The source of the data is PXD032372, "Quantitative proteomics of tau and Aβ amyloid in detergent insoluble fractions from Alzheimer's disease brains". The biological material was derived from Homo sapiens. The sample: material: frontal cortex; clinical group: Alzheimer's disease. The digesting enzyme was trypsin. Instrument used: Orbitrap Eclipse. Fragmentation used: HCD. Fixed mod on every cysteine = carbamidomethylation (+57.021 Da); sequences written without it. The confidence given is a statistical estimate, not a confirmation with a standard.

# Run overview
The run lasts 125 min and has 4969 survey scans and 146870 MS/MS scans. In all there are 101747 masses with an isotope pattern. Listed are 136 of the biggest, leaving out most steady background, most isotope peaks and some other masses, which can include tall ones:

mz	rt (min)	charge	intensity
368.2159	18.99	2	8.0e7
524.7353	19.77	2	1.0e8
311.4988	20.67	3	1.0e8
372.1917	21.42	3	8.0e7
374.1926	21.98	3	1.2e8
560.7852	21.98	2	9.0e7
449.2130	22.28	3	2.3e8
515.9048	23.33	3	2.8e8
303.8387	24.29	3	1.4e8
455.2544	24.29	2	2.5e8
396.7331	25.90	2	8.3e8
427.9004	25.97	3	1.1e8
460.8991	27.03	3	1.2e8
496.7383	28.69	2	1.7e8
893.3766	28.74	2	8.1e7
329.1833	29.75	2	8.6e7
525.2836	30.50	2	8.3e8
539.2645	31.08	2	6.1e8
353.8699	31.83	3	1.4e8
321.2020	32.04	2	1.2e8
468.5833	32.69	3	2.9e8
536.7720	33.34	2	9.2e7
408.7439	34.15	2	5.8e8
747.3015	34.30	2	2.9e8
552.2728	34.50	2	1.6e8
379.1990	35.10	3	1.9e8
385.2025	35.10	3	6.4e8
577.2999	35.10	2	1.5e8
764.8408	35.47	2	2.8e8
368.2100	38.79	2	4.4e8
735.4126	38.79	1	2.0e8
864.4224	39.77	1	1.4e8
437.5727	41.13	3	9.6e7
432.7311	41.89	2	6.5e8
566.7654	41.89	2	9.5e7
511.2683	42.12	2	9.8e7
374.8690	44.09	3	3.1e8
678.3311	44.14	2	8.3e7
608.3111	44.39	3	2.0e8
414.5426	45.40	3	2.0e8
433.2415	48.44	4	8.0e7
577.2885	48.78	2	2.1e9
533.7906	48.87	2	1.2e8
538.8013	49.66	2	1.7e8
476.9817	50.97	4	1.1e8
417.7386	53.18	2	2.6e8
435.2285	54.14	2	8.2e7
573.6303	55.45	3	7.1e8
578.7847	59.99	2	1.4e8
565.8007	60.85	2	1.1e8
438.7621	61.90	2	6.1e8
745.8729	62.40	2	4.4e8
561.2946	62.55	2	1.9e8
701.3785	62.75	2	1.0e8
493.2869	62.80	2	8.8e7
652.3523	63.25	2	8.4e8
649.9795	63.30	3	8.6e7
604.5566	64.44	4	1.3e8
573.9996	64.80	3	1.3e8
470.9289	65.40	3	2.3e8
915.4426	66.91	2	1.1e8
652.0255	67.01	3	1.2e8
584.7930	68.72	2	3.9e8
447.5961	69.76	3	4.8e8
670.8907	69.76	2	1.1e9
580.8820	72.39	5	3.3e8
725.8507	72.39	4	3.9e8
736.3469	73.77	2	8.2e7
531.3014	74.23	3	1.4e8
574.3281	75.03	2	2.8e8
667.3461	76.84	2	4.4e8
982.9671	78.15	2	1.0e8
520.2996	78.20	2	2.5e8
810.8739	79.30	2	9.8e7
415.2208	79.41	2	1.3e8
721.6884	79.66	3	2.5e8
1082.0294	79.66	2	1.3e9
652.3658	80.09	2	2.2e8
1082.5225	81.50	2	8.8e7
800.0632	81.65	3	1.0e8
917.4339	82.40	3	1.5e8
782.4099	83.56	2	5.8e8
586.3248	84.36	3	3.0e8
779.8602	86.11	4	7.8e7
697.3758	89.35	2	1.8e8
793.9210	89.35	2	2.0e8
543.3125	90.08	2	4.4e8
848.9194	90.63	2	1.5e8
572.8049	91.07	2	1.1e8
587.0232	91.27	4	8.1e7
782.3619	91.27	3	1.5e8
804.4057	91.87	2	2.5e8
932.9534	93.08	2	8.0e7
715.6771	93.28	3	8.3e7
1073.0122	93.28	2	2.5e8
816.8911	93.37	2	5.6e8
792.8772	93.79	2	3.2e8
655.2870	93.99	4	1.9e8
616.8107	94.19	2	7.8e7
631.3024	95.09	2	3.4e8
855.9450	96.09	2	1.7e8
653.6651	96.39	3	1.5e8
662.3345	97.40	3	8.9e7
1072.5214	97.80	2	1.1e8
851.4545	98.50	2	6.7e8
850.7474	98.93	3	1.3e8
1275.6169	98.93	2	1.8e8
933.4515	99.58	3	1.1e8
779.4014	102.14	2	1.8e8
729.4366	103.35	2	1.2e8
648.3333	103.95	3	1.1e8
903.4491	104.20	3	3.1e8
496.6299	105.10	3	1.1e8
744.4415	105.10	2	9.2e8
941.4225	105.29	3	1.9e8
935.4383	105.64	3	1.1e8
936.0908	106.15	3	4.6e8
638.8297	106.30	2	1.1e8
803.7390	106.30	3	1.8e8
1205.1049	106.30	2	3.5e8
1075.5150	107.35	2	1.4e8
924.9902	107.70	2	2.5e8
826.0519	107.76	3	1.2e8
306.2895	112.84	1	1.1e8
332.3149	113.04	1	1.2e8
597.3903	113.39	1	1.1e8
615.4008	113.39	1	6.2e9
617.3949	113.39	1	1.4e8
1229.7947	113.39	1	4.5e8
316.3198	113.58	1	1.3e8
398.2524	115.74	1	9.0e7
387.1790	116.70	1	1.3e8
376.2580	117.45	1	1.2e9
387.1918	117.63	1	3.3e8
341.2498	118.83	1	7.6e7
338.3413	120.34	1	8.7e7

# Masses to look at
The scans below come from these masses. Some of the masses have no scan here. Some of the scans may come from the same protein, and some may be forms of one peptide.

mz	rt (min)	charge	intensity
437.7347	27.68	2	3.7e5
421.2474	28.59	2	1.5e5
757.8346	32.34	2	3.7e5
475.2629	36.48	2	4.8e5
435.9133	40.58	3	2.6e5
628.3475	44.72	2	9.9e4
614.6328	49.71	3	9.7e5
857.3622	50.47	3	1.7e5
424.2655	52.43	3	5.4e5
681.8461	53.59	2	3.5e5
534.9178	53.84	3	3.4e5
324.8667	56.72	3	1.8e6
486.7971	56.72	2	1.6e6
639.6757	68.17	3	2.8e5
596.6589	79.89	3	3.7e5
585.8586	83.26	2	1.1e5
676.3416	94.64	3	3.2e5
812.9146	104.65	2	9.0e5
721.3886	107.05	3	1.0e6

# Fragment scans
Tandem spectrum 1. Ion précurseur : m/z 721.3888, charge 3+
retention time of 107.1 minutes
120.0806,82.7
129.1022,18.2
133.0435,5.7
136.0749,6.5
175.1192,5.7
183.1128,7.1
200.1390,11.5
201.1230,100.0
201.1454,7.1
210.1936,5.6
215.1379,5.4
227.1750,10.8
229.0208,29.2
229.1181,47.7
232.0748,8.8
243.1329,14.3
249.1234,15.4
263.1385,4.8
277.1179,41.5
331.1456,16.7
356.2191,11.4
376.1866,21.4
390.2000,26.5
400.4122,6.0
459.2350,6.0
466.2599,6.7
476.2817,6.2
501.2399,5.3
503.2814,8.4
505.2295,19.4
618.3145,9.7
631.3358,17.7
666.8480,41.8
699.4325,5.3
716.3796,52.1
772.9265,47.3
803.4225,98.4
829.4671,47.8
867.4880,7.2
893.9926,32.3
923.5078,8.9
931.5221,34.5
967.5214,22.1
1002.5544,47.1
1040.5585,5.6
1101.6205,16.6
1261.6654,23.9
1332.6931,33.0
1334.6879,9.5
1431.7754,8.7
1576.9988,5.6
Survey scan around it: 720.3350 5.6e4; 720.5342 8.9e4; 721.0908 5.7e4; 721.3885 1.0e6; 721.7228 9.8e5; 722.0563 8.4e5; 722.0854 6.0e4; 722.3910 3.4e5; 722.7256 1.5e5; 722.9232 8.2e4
Peptide matches: {"DLFELLVACVAKPTETISR": "99%"}
Protein: Brefeldin A-inhibited guanine nucleotide-exchange protein 3 (ARFGEF3, Q5TH69)
Peak assignments: {"120.0806": "F immonium", "133.0435": "C(cam) immonium", "175.1192": "y1", "200.1390": "int(AK)", "201.1230": "a2", "215.1379": "int(TI)", "227.1750": "int(LL)", "229.1181": "b2", "232.0748": "int(AC)", "243.1329": "int(EL)", "249.1234": "int(FE-CO)", "277.1179": "int(FE)", "331.1456": "int(VAC)", "356.2191": "int(ELL)", "376.1866": "b3", "390.2000": "int(LFE)", "459.2350": "int(CVAK)", "466.2599": "y8 2+", "476.2817": "y4", "505.2295": "b4", "618.3145": "b5", "631.3358": "y11 2+", "666.8480": "y12 2+", "716.3796": "y13 2+", "772.9265": "y14 2+", "803.4225": "y7", "829.4671": "y15 2+", "893.9926": "y16 2+", "931.5221": "y8", "967.5214": "y17 2+", "1002.5544": "y9", "1101.6205": "y10", "1261.6654": "y11", "1332.6931": "y12", "1431.7754": "y13"}

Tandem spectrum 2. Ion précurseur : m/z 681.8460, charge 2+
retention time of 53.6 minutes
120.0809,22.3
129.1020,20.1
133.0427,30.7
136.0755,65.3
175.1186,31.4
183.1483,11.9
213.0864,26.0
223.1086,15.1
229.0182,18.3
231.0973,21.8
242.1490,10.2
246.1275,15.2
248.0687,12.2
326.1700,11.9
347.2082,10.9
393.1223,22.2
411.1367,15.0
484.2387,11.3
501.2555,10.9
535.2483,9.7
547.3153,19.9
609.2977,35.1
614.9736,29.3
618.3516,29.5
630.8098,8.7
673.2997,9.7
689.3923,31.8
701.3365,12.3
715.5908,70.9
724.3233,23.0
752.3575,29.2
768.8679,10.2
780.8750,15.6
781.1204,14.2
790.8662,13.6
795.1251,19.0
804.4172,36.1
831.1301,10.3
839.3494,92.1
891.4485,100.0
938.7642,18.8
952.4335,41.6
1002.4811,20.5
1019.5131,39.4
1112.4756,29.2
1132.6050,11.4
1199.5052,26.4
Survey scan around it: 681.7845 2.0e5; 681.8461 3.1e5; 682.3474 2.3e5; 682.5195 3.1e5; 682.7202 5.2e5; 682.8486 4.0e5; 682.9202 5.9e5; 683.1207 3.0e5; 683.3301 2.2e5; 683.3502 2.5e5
Peptide matches: {"ETLQSDAASLATR": "99%"}
Protein: Protein prune homolog 2 (PRUNE2, Q8WUY3)
Peak assignments: {"175.1186": "y1", "213.0864": "b2-H2O", "231.0973": "b2", "326.1700": "b3-H2O", "347.2082": "y3", "501.2555": "y10-H2O 2+", "547.3153": "y5", "618.3516": "y6", "689.3923": "y7", "804.4172": "y8", "891.4485": "y9", "1002.4811": "y10-NH3", "1019.5131": "y10", "1132.6050": "y11"}
Likely co-fragmented peptide: YSCIDDSAFER [z=2] - y5 609.2977, y6 724.3233, y7 839.3494, y8 952.4335

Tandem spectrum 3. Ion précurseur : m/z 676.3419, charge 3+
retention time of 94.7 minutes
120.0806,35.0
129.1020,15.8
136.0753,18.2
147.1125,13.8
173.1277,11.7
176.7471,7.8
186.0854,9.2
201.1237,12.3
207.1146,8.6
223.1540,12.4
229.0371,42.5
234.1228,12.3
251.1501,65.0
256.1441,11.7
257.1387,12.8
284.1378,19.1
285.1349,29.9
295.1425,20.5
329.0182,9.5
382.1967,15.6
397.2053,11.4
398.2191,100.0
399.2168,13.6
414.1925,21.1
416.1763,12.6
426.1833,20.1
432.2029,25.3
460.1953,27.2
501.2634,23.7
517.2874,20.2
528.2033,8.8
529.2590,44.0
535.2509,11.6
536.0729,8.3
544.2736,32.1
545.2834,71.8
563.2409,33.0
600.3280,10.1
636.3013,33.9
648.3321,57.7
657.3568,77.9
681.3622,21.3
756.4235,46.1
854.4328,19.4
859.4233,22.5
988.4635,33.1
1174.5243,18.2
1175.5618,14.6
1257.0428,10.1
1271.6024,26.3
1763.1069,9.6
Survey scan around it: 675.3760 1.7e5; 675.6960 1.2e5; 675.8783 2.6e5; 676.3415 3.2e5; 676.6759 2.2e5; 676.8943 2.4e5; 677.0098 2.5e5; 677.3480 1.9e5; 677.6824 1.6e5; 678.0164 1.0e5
Peptide matches: {"KGGSDVLVPWEDSFLSYK": "90%"}
Protein: Protein prune homolog 2 (PRUNE2, Q8WUY3)
Peak assignments: {"120.0806": "F immonium", "129.1020": "y1-H2O", "136.0753": "Y immonium", "147.1125": "y1", "397.2053": "y3", "544.2736": "b6", "636.3013": "y10 2+", "657.3568": "b7", "756.4235": "b8", "859.4233": "y7", "988.4635": "y8", "1174.5243": "y9", "1271.6024": "y10"}

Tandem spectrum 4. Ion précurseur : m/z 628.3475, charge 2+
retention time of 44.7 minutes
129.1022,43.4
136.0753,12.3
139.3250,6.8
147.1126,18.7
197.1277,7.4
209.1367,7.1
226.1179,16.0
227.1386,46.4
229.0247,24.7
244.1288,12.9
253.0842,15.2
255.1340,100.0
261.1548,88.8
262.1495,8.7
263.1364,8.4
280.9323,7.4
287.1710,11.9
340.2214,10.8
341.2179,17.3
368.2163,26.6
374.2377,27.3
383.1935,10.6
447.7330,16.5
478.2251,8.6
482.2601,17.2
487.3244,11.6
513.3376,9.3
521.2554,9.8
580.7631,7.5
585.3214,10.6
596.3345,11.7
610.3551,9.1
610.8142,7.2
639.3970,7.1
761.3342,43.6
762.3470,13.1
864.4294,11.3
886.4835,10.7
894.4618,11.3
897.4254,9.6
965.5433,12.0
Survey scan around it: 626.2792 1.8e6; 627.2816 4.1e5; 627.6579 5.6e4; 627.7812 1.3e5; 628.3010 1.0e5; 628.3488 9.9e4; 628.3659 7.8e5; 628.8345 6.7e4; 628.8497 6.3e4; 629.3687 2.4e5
Peptide matches: no reliable match

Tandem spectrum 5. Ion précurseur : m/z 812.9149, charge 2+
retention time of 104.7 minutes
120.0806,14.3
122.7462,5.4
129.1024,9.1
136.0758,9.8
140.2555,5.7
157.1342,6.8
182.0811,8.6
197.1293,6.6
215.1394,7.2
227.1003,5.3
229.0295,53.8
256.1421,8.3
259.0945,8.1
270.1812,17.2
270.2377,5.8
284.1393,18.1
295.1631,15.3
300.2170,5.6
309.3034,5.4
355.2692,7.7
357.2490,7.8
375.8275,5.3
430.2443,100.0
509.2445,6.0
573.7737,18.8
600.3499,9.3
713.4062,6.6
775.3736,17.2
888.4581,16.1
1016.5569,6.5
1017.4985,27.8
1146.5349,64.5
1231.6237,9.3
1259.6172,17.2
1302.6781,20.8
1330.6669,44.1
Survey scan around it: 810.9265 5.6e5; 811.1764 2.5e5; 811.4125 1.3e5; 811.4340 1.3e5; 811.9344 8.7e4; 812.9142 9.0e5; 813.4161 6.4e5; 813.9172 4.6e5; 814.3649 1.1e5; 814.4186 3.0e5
Peptide matches: {"FRLENDLEELALY": "99%"}
Protein: Bifunctional coenzyme A synthase (COASY, Q13057)
Peak assignments: {"120.0806": "F immonium", "136.0758": "Y immonium", "182.0811": "y1", "259.0945": "int(EE)", "295.1631": "y2", "509.2445": "b8 2+", "573.7737": "b9 2+", "775.3736": "b6", "888.4581": "b7", "1017.4985": "b8", "1146.5349": "b9", "1231.6237": "a10", "1259.6172": "b10", "1330.6669": "b11"}

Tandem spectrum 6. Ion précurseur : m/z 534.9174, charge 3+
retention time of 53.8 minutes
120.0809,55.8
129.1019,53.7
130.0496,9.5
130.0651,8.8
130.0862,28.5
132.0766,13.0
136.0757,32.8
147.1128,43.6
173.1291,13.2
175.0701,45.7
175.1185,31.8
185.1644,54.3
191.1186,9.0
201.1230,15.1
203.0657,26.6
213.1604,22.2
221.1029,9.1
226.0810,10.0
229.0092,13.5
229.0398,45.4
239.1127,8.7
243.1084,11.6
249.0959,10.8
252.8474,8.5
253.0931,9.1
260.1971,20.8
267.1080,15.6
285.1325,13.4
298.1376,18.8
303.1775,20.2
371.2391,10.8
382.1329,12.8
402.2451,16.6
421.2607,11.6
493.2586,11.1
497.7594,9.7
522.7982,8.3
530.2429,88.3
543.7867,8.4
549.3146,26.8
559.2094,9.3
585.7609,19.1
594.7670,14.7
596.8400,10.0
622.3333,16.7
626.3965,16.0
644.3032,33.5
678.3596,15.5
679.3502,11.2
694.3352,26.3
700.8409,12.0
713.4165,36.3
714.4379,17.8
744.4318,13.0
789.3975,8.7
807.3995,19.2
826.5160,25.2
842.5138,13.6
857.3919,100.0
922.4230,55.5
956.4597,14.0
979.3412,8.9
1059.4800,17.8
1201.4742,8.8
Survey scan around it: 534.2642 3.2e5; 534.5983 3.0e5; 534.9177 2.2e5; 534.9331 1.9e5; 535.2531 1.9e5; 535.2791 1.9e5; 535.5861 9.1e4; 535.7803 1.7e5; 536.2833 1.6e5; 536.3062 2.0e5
Peptide matches: {"DSLVEHDEEFVQR": "99%"}
Protein: Protein prune homolog 2 (PRUNE2, Q8WUY3)
Peak assignments: {"120.0809": "F immonium", "175.0701": "a2", "175.1185": "y1", "203.0657": "b2", "298.1376": "b3-H2O", "303.1775": "y2", "382.1329": "int(EHD)", "402.2451": "y3", "530.2429": "y8 2+", "549.3146": "y4", "585.7609": "y9-H2O 2+", "594.7670": "y9 2+", "644.3032": "y10 2+", "678.3596": "y5", "700.8409": "y11 2+", "789.3975": "y6-H2O", "807.3995": "y6", "922.4230": "y7", "1059.4800": "y8"}

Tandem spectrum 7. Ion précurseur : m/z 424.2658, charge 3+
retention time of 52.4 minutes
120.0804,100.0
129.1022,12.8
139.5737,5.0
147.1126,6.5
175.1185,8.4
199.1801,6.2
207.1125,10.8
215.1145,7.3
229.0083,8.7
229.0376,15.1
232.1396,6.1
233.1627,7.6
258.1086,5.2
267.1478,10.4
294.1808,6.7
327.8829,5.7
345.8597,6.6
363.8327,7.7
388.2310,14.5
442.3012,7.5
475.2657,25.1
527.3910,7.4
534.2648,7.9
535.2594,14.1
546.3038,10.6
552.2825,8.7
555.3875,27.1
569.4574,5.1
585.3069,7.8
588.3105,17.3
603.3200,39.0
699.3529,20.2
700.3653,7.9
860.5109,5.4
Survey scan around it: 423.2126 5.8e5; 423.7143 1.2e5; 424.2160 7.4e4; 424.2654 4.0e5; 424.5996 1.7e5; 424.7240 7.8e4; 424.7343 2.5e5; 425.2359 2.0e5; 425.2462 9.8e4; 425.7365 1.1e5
Peptide matches: {"KTLVLIGASGVGR": "99%"}
Protein: 55 kDa erythrocyte membrane protein (MPP1, Q00013)
Peak assignments: {"175.1185": "y1", "215.1145": "y2-NH3", "232.1396": "y2", "388.2310": "y4", "442.3012": "b4", "475.2657": "y5", "527.3910": "a5", "546.3038": "y6", "555.3875": "b5", "585.3069": "y7-H2O", "603.3200": "y7"}

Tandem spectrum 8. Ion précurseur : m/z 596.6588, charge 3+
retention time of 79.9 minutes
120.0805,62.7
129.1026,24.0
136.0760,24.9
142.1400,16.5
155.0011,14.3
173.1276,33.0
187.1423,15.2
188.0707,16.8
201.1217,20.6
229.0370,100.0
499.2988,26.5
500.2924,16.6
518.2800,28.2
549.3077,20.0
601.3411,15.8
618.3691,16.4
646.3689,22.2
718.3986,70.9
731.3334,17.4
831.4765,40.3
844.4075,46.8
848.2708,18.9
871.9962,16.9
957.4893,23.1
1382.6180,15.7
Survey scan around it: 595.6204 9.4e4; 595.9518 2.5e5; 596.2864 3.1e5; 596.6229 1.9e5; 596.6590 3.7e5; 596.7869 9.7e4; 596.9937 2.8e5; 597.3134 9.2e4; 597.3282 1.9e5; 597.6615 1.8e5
Peptide matches: {"ISEKQEEILSILEEK": "90%"}
Protein: Protein prune homolog 2 (PRUNE2, Q8WUY3)
Peak assignments: {"129.1026": "y1-H2O", "173.1276": "a2", "201.1217": "b2", "518.2800": "y4", "718.3986": "y6", "831.4765": "y7", "844.4075": "b7", "957.4893": "b8"}

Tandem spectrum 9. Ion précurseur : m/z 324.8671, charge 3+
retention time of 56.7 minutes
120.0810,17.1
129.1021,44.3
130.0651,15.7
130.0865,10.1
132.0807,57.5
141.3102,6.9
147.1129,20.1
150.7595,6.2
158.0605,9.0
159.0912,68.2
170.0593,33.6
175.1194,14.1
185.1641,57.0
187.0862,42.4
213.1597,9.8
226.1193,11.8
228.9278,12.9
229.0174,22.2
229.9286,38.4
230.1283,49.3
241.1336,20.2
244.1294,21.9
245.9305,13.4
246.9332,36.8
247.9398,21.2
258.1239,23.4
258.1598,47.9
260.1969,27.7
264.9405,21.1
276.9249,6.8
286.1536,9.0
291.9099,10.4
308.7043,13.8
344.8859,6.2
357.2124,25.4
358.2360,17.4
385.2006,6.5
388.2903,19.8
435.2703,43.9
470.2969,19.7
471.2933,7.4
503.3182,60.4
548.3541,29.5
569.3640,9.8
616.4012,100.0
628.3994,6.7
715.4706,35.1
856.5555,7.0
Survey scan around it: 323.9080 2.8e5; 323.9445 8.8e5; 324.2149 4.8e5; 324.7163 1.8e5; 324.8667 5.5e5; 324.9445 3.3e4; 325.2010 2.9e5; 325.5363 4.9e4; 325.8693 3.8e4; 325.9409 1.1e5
Peptide matches: {"AWVLDKLK": "99%"}
Protein: Elongation factor 1-alpha 1 (EEF1A1, P68104) (or a close relative)
Peak assignments: {"129.1021": "y1-H2O", "130.0865": "y1-NH3", "147.1129": "y1", "159.0912": "W immonium", "230.1283": "a2", "258.1239": "b2", "260.1969": "y2", "308.7043": "y5 2+", "357.2124": "int(LDK)", "358.2360": "y6 2+", "388.2903": "y3", "470.2969": "int(LDKL)", "503.3182": "y4", "616.4012": "y5", "715.4706": "y6"}

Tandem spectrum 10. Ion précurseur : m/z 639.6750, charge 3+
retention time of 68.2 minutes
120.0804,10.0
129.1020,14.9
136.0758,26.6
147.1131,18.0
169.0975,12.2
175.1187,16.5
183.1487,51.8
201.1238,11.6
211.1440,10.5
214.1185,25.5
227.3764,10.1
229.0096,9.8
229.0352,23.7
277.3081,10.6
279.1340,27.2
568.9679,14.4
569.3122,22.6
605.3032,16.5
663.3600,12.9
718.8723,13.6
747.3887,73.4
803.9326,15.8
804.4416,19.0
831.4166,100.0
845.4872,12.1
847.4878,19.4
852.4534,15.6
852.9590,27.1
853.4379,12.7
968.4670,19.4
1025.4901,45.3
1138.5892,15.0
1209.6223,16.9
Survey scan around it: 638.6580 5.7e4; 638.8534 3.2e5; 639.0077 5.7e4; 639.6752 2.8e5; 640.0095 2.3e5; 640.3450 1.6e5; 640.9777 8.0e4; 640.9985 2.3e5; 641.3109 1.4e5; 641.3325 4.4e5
Peptide matches: {"VNPLGGAVALGHPLGCTGAR": "99%"}
Protein: 3-ketoacyl-CoA thiolase, peroxisomal (ACAA1, P09110)
Peak assignments: {"175.1187": "y1", "183.1487": "int(PL-CO)", "211.1440": "int(PL)", "214.1185": "b2", "605.3032": "y12 2+", "718.8723": "y15 2+", "747.3887": "y16 2+", "803.9326": "y17 2+", "804.4416": "y17 2+ isotope", "831.4166": "y8", "852.4534": "y18 2+", "852.9590": "y18 2+ isotope", "968.4670": "y9", "1025.4901": "y10", "1138.5892": "y11", "1209.6223": "y12"}

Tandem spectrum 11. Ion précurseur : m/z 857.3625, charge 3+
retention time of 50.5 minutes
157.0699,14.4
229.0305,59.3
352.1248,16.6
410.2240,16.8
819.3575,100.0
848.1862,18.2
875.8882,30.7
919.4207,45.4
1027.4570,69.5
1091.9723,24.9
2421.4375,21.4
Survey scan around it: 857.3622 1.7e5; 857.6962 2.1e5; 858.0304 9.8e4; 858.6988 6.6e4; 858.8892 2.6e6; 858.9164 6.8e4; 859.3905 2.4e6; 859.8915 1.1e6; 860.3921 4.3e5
Peptide matches: {"DSGQESESIPEYTAEEEREDNR": "60%", "another sequence or form": "40%"}
Protein: Protein prune homolog 2 (PRUNE2, Q8WUY3), if the peptide is right
Peak assignments: {"819.3575": "y13 2+", "875.8882": "y14 2+", "919.4207": "y15 2+", "1027.4570": "y17 2+", "1091.9723": "y18 2+"}

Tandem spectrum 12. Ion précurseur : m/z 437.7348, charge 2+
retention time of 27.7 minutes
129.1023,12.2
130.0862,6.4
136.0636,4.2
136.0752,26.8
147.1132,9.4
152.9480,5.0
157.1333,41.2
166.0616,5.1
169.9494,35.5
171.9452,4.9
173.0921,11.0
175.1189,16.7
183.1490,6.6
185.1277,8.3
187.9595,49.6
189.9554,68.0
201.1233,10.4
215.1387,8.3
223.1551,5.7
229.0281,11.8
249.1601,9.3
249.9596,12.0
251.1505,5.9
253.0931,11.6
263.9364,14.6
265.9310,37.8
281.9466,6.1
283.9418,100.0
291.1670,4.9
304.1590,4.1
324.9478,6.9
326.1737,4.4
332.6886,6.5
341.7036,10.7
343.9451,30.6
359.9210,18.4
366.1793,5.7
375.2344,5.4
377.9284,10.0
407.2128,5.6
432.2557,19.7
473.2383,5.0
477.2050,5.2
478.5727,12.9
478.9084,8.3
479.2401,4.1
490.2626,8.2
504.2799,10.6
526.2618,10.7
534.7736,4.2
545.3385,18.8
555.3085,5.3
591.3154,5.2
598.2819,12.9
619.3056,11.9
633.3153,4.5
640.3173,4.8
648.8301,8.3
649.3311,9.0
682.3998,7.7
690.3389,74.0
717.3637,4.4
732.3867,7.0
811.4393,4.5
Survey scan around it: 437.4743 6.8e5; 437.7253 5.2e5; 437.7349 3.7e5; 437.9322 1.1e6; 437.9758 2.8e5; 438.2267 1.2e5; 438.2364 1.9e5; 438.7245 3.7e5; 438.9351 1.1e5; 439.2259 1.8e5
Peptide matches: {"ALGEEVTR": "99%"}
Protein: Spectrin beta chain, non-erythrocytic 2 (SPTBN2, O15020)
Peak assignments: {"157.1333": "a2", "175.1189": "y1", "185.1277": "b2", "375.2344": "y3", "504.2799": "y4", "633.3153": "y5", "690.3389": "y6"}
Likely co-fragmented peptide: AEIHDLQEEHIKER [z=4] - y2 304.1590, y3 432.2557, y4 545.3385, y5 682.3998, y6 811.4393

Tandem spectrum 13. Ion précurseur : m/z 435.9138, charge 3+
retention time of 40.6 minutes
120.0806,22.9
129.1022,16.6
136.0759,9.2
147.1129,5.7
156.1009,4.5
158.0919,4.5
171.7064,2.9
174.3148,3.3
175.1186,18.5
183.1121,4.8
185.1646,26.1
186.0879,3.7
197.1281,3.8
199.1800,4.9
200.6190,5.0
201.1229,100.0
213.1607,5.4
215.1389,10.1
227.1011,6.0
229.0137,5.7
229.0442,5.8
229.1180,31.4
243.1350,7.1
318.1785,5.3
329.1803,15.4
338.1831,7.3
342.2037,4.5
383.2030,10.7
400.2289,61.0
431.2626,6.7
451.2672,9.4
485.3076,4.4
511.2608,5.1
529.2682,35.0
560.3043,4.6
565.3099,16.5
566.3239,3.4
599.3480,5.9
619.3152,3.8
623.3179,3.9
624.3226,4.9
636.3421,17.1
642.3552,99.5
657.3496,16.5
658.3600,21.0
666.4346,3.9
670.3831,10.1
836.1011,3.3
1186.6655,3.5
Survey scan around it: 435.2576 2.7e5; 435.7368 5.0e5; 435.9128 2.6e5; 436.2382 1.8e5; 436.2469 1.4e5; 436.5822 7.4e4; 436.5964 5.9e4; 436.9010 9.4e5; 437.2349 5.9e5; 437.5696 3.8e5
Peptide matches: {"KVSGIGGAANLYR": "99%"}
Protein: Brefeldin A-inhibited guanine nucleotide-exchange protein 3 (ARFGEF3, Q5TH69)
Peak assignments: {"136.0759": "Y immonium", "158.0919": "y1-NH3", "175.1186": "y1", "338.1831": "y2", "451.2672": "y3", "485.3076": "b5", "565.3099": "y4", "599.3480": "b7", "619.3152": "y5-NH3", "636.3421": "y5", "670.3831": "b8"}

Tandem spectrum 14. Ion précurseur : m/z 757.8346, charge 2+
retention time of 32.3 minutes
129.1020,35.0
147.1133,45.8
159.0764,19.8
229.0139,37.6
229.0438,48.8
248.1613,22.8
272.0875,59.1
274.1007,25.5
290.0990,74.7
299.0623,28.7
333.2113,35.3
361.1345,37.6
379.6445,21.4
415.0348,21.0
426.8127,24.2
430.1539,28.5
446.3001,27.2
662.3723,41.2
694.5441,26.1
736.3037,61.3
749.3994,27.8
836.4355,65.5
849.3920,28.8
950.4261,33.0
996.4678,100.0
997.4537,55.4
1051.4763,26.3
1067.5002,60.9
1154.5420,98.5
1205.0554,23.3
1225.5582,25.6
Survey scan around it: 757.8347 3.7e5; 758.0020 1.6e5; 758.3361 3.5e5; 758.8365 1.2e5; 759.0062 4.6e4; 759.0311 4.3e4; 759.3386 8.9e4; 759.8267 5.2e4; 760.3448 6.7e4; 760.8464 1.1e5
Peptide matches: {"SSDASACSSSEISVK": "99%"}
Protein: Isoform 5 of cAMP-dependent protein kinase catalytic subunit beta (PRKACB, P22694-5)
Peak assignments: {"129.1020": "y1-H2O", "147.1133": "y1", "159.0764": "int(AS)", "272.0875": "b3-H2O", "290.0990": "b3", "333.2113": "y3", "361.1345": "b4", "430.1539": "b5-H2O", "446.3001": "y4", "662.3723": "y6", "749.3994": "y7", "836.4355": "y8", "996.4678": "y9", "1067.5002": "y10", "1154.5420": "y11", "1225.5582": "y12"}

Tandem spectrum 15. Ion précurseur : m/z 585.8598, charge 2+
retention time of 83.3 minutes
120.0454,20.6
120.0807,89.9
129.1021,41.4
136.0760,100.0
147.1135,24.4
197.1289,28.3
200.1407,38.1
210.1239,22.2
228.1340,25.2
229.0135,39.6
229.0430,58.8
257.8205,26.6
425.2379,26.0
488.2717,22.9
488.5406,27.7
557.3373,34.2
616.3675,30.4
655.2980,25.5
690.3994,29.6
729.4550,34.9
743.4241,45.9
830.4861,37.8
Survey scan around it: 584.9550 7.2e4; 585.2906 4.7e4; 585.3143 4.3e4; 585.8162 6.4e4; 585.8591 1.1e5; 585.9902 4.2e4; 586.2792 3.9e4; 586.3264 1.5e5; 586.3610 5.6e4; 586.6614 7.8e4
Peptide matches: {"QVITLLNELK": "95%"}
Protein: 3-ketoacyl-CoA thiolase, peroxisomal (ACAA1, P09110)
Peak assignments: {"129.1021": "y1-H2O", "147.1135": "y1", "200.1407": "a2", "210.1239": "b2-H2O", "228.1340": "b2", "425.2379": "b4-NH3", "616.3675": "y5", "729.4550": "y6", "830.4861": "y7"}

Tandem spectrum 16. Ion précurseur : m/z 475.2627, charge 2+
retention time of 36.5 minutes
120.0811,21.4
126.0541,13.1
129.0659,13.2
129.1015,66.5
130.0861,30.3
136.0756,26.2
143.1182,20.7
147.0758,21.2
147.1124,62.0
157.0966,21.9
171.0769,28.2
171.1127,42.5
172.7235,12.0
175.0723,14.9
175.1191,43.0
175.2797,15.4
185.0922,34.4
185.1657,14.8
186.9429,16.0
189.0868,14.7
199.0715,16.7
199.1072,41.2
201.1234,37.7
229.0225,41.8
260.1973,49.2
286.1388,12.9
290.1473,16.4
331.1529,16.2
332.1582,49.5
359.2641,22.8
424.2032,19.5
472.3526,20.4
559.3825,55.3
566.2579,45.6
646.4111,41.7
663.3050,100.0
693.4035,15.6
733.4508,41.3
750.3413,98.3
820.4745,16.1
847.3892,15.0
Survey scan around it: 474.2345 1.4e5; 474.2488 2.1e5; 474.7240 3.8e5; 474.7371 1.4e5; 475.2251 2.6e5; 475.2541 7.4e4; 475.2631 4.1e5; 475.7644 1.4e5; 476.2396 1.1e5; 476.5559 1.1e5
Peptide matches: {"ESSSSLVLK": "99%"}
Protein: Protein prune homolog 2 (PRUNE2, Q8WUY3)
Peak assignments: {"129.1015": "y1-H2O", "130.0861": "y1-NH3", "147.1124": "y1", "189.0868": "a2", "199.0715": "b2-H2O", "260.1973": "y2", "359.2641": "y3", "472.3526": "y4", "559.3825": "y5", "646.4111": "y6", "733.4508": "y7", "820.4745": "y8"}
Likely co-fragmented peptide: TPSPFEDR [z=2] - y1 175.1191, b2 199.1072, b3 286.1388, y2 290.1473, y4 566.2579, y5 663.3050, y6 750.3413, y7 847.3892

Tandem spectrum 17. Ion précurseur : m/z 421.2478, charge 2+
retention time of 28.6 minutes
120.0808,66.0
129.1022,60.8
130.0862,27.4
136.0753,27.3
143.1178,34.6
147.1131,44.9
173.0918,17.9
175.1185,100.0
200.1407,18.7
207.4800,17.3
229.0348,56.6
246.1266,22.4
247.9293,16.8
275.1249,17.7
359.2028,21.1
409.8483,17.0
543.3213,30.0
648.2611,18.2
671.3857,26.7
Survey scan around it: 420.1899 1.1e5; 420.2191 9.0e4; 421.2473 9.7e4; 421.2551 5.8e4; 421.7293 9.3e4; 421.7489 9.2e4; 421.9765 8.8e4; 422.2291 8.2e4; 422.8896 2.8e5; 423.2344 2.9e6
Peptide matches: not identified

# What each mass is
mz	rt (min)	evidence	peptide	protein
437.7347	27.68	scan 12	ALGEEVTR	SPTBN2
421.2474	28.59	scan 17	unlabelled	-
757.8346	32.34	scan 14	SSDASACSSSEISVK	PRKACB
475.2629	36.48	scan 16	ESSSSLVLK	PRUNE2
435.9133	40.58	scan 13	KVSGIGGAANLYR	ARFGEF3
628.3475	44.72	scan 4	unlabelled	-
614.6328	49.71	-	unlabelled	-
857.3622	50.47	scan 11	DSGQESESIPEYTAEEEREDNR (uncertain)	PRUNE2, if the peptide is right
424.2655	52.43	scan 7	KTLVLIGASGVGR	MPP1
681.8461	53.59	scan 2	ETLQSDAASLATR	PRUNE2
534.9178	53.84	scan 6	DSLVEHDEEFVQR	PRUNE2
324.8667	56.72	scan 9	AWVLDKLK	EEF1A1 (or a close relative)
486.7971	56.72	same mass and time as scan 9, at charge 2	AWVLDKLK	EEF1A1 (or a close relative)
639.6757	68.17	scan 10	VNPLGGAVALGHPLGCTGAR	ACAA1
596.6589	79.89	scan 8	ISEKQEEILSILEEK	PRUNE2
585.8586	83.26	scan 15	QVITLLNELK	ACAA1
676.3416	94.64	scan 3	KGGSDVLVPWEDSFLSYK	PRUNE2
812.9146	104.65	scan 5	FRLENDLEELALY	COASY
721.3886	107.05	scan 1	DLFELLVACVAKPTETISR	ARFGEF3

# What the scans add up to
- Scans 1 and 13: 2 peptides of Brefeldin A-inhibited guanine nucleotide-exchange protein 3 (ARFGEF3, Q5TH69). These scans cover residues 1564-1582 and 1796-1808 of its 2177 residues.
- Scans 2, 3, 6, 8 and 16: 5 peptides of Protein prune homolog 2 (PRUNE2, Q8WUY3). These scans cover residues 142-150, 184-198, 561-573, 928-945 and 1291-1303 of its 3088 residues. Scan 11 may belong here too.
- Scans 10 and 15: 2 peptides of 3-ketoacyl-CoA thiolase, peroxisomal (ACAA1, P09110). These scans cover residues 366-395 of its 424 residues.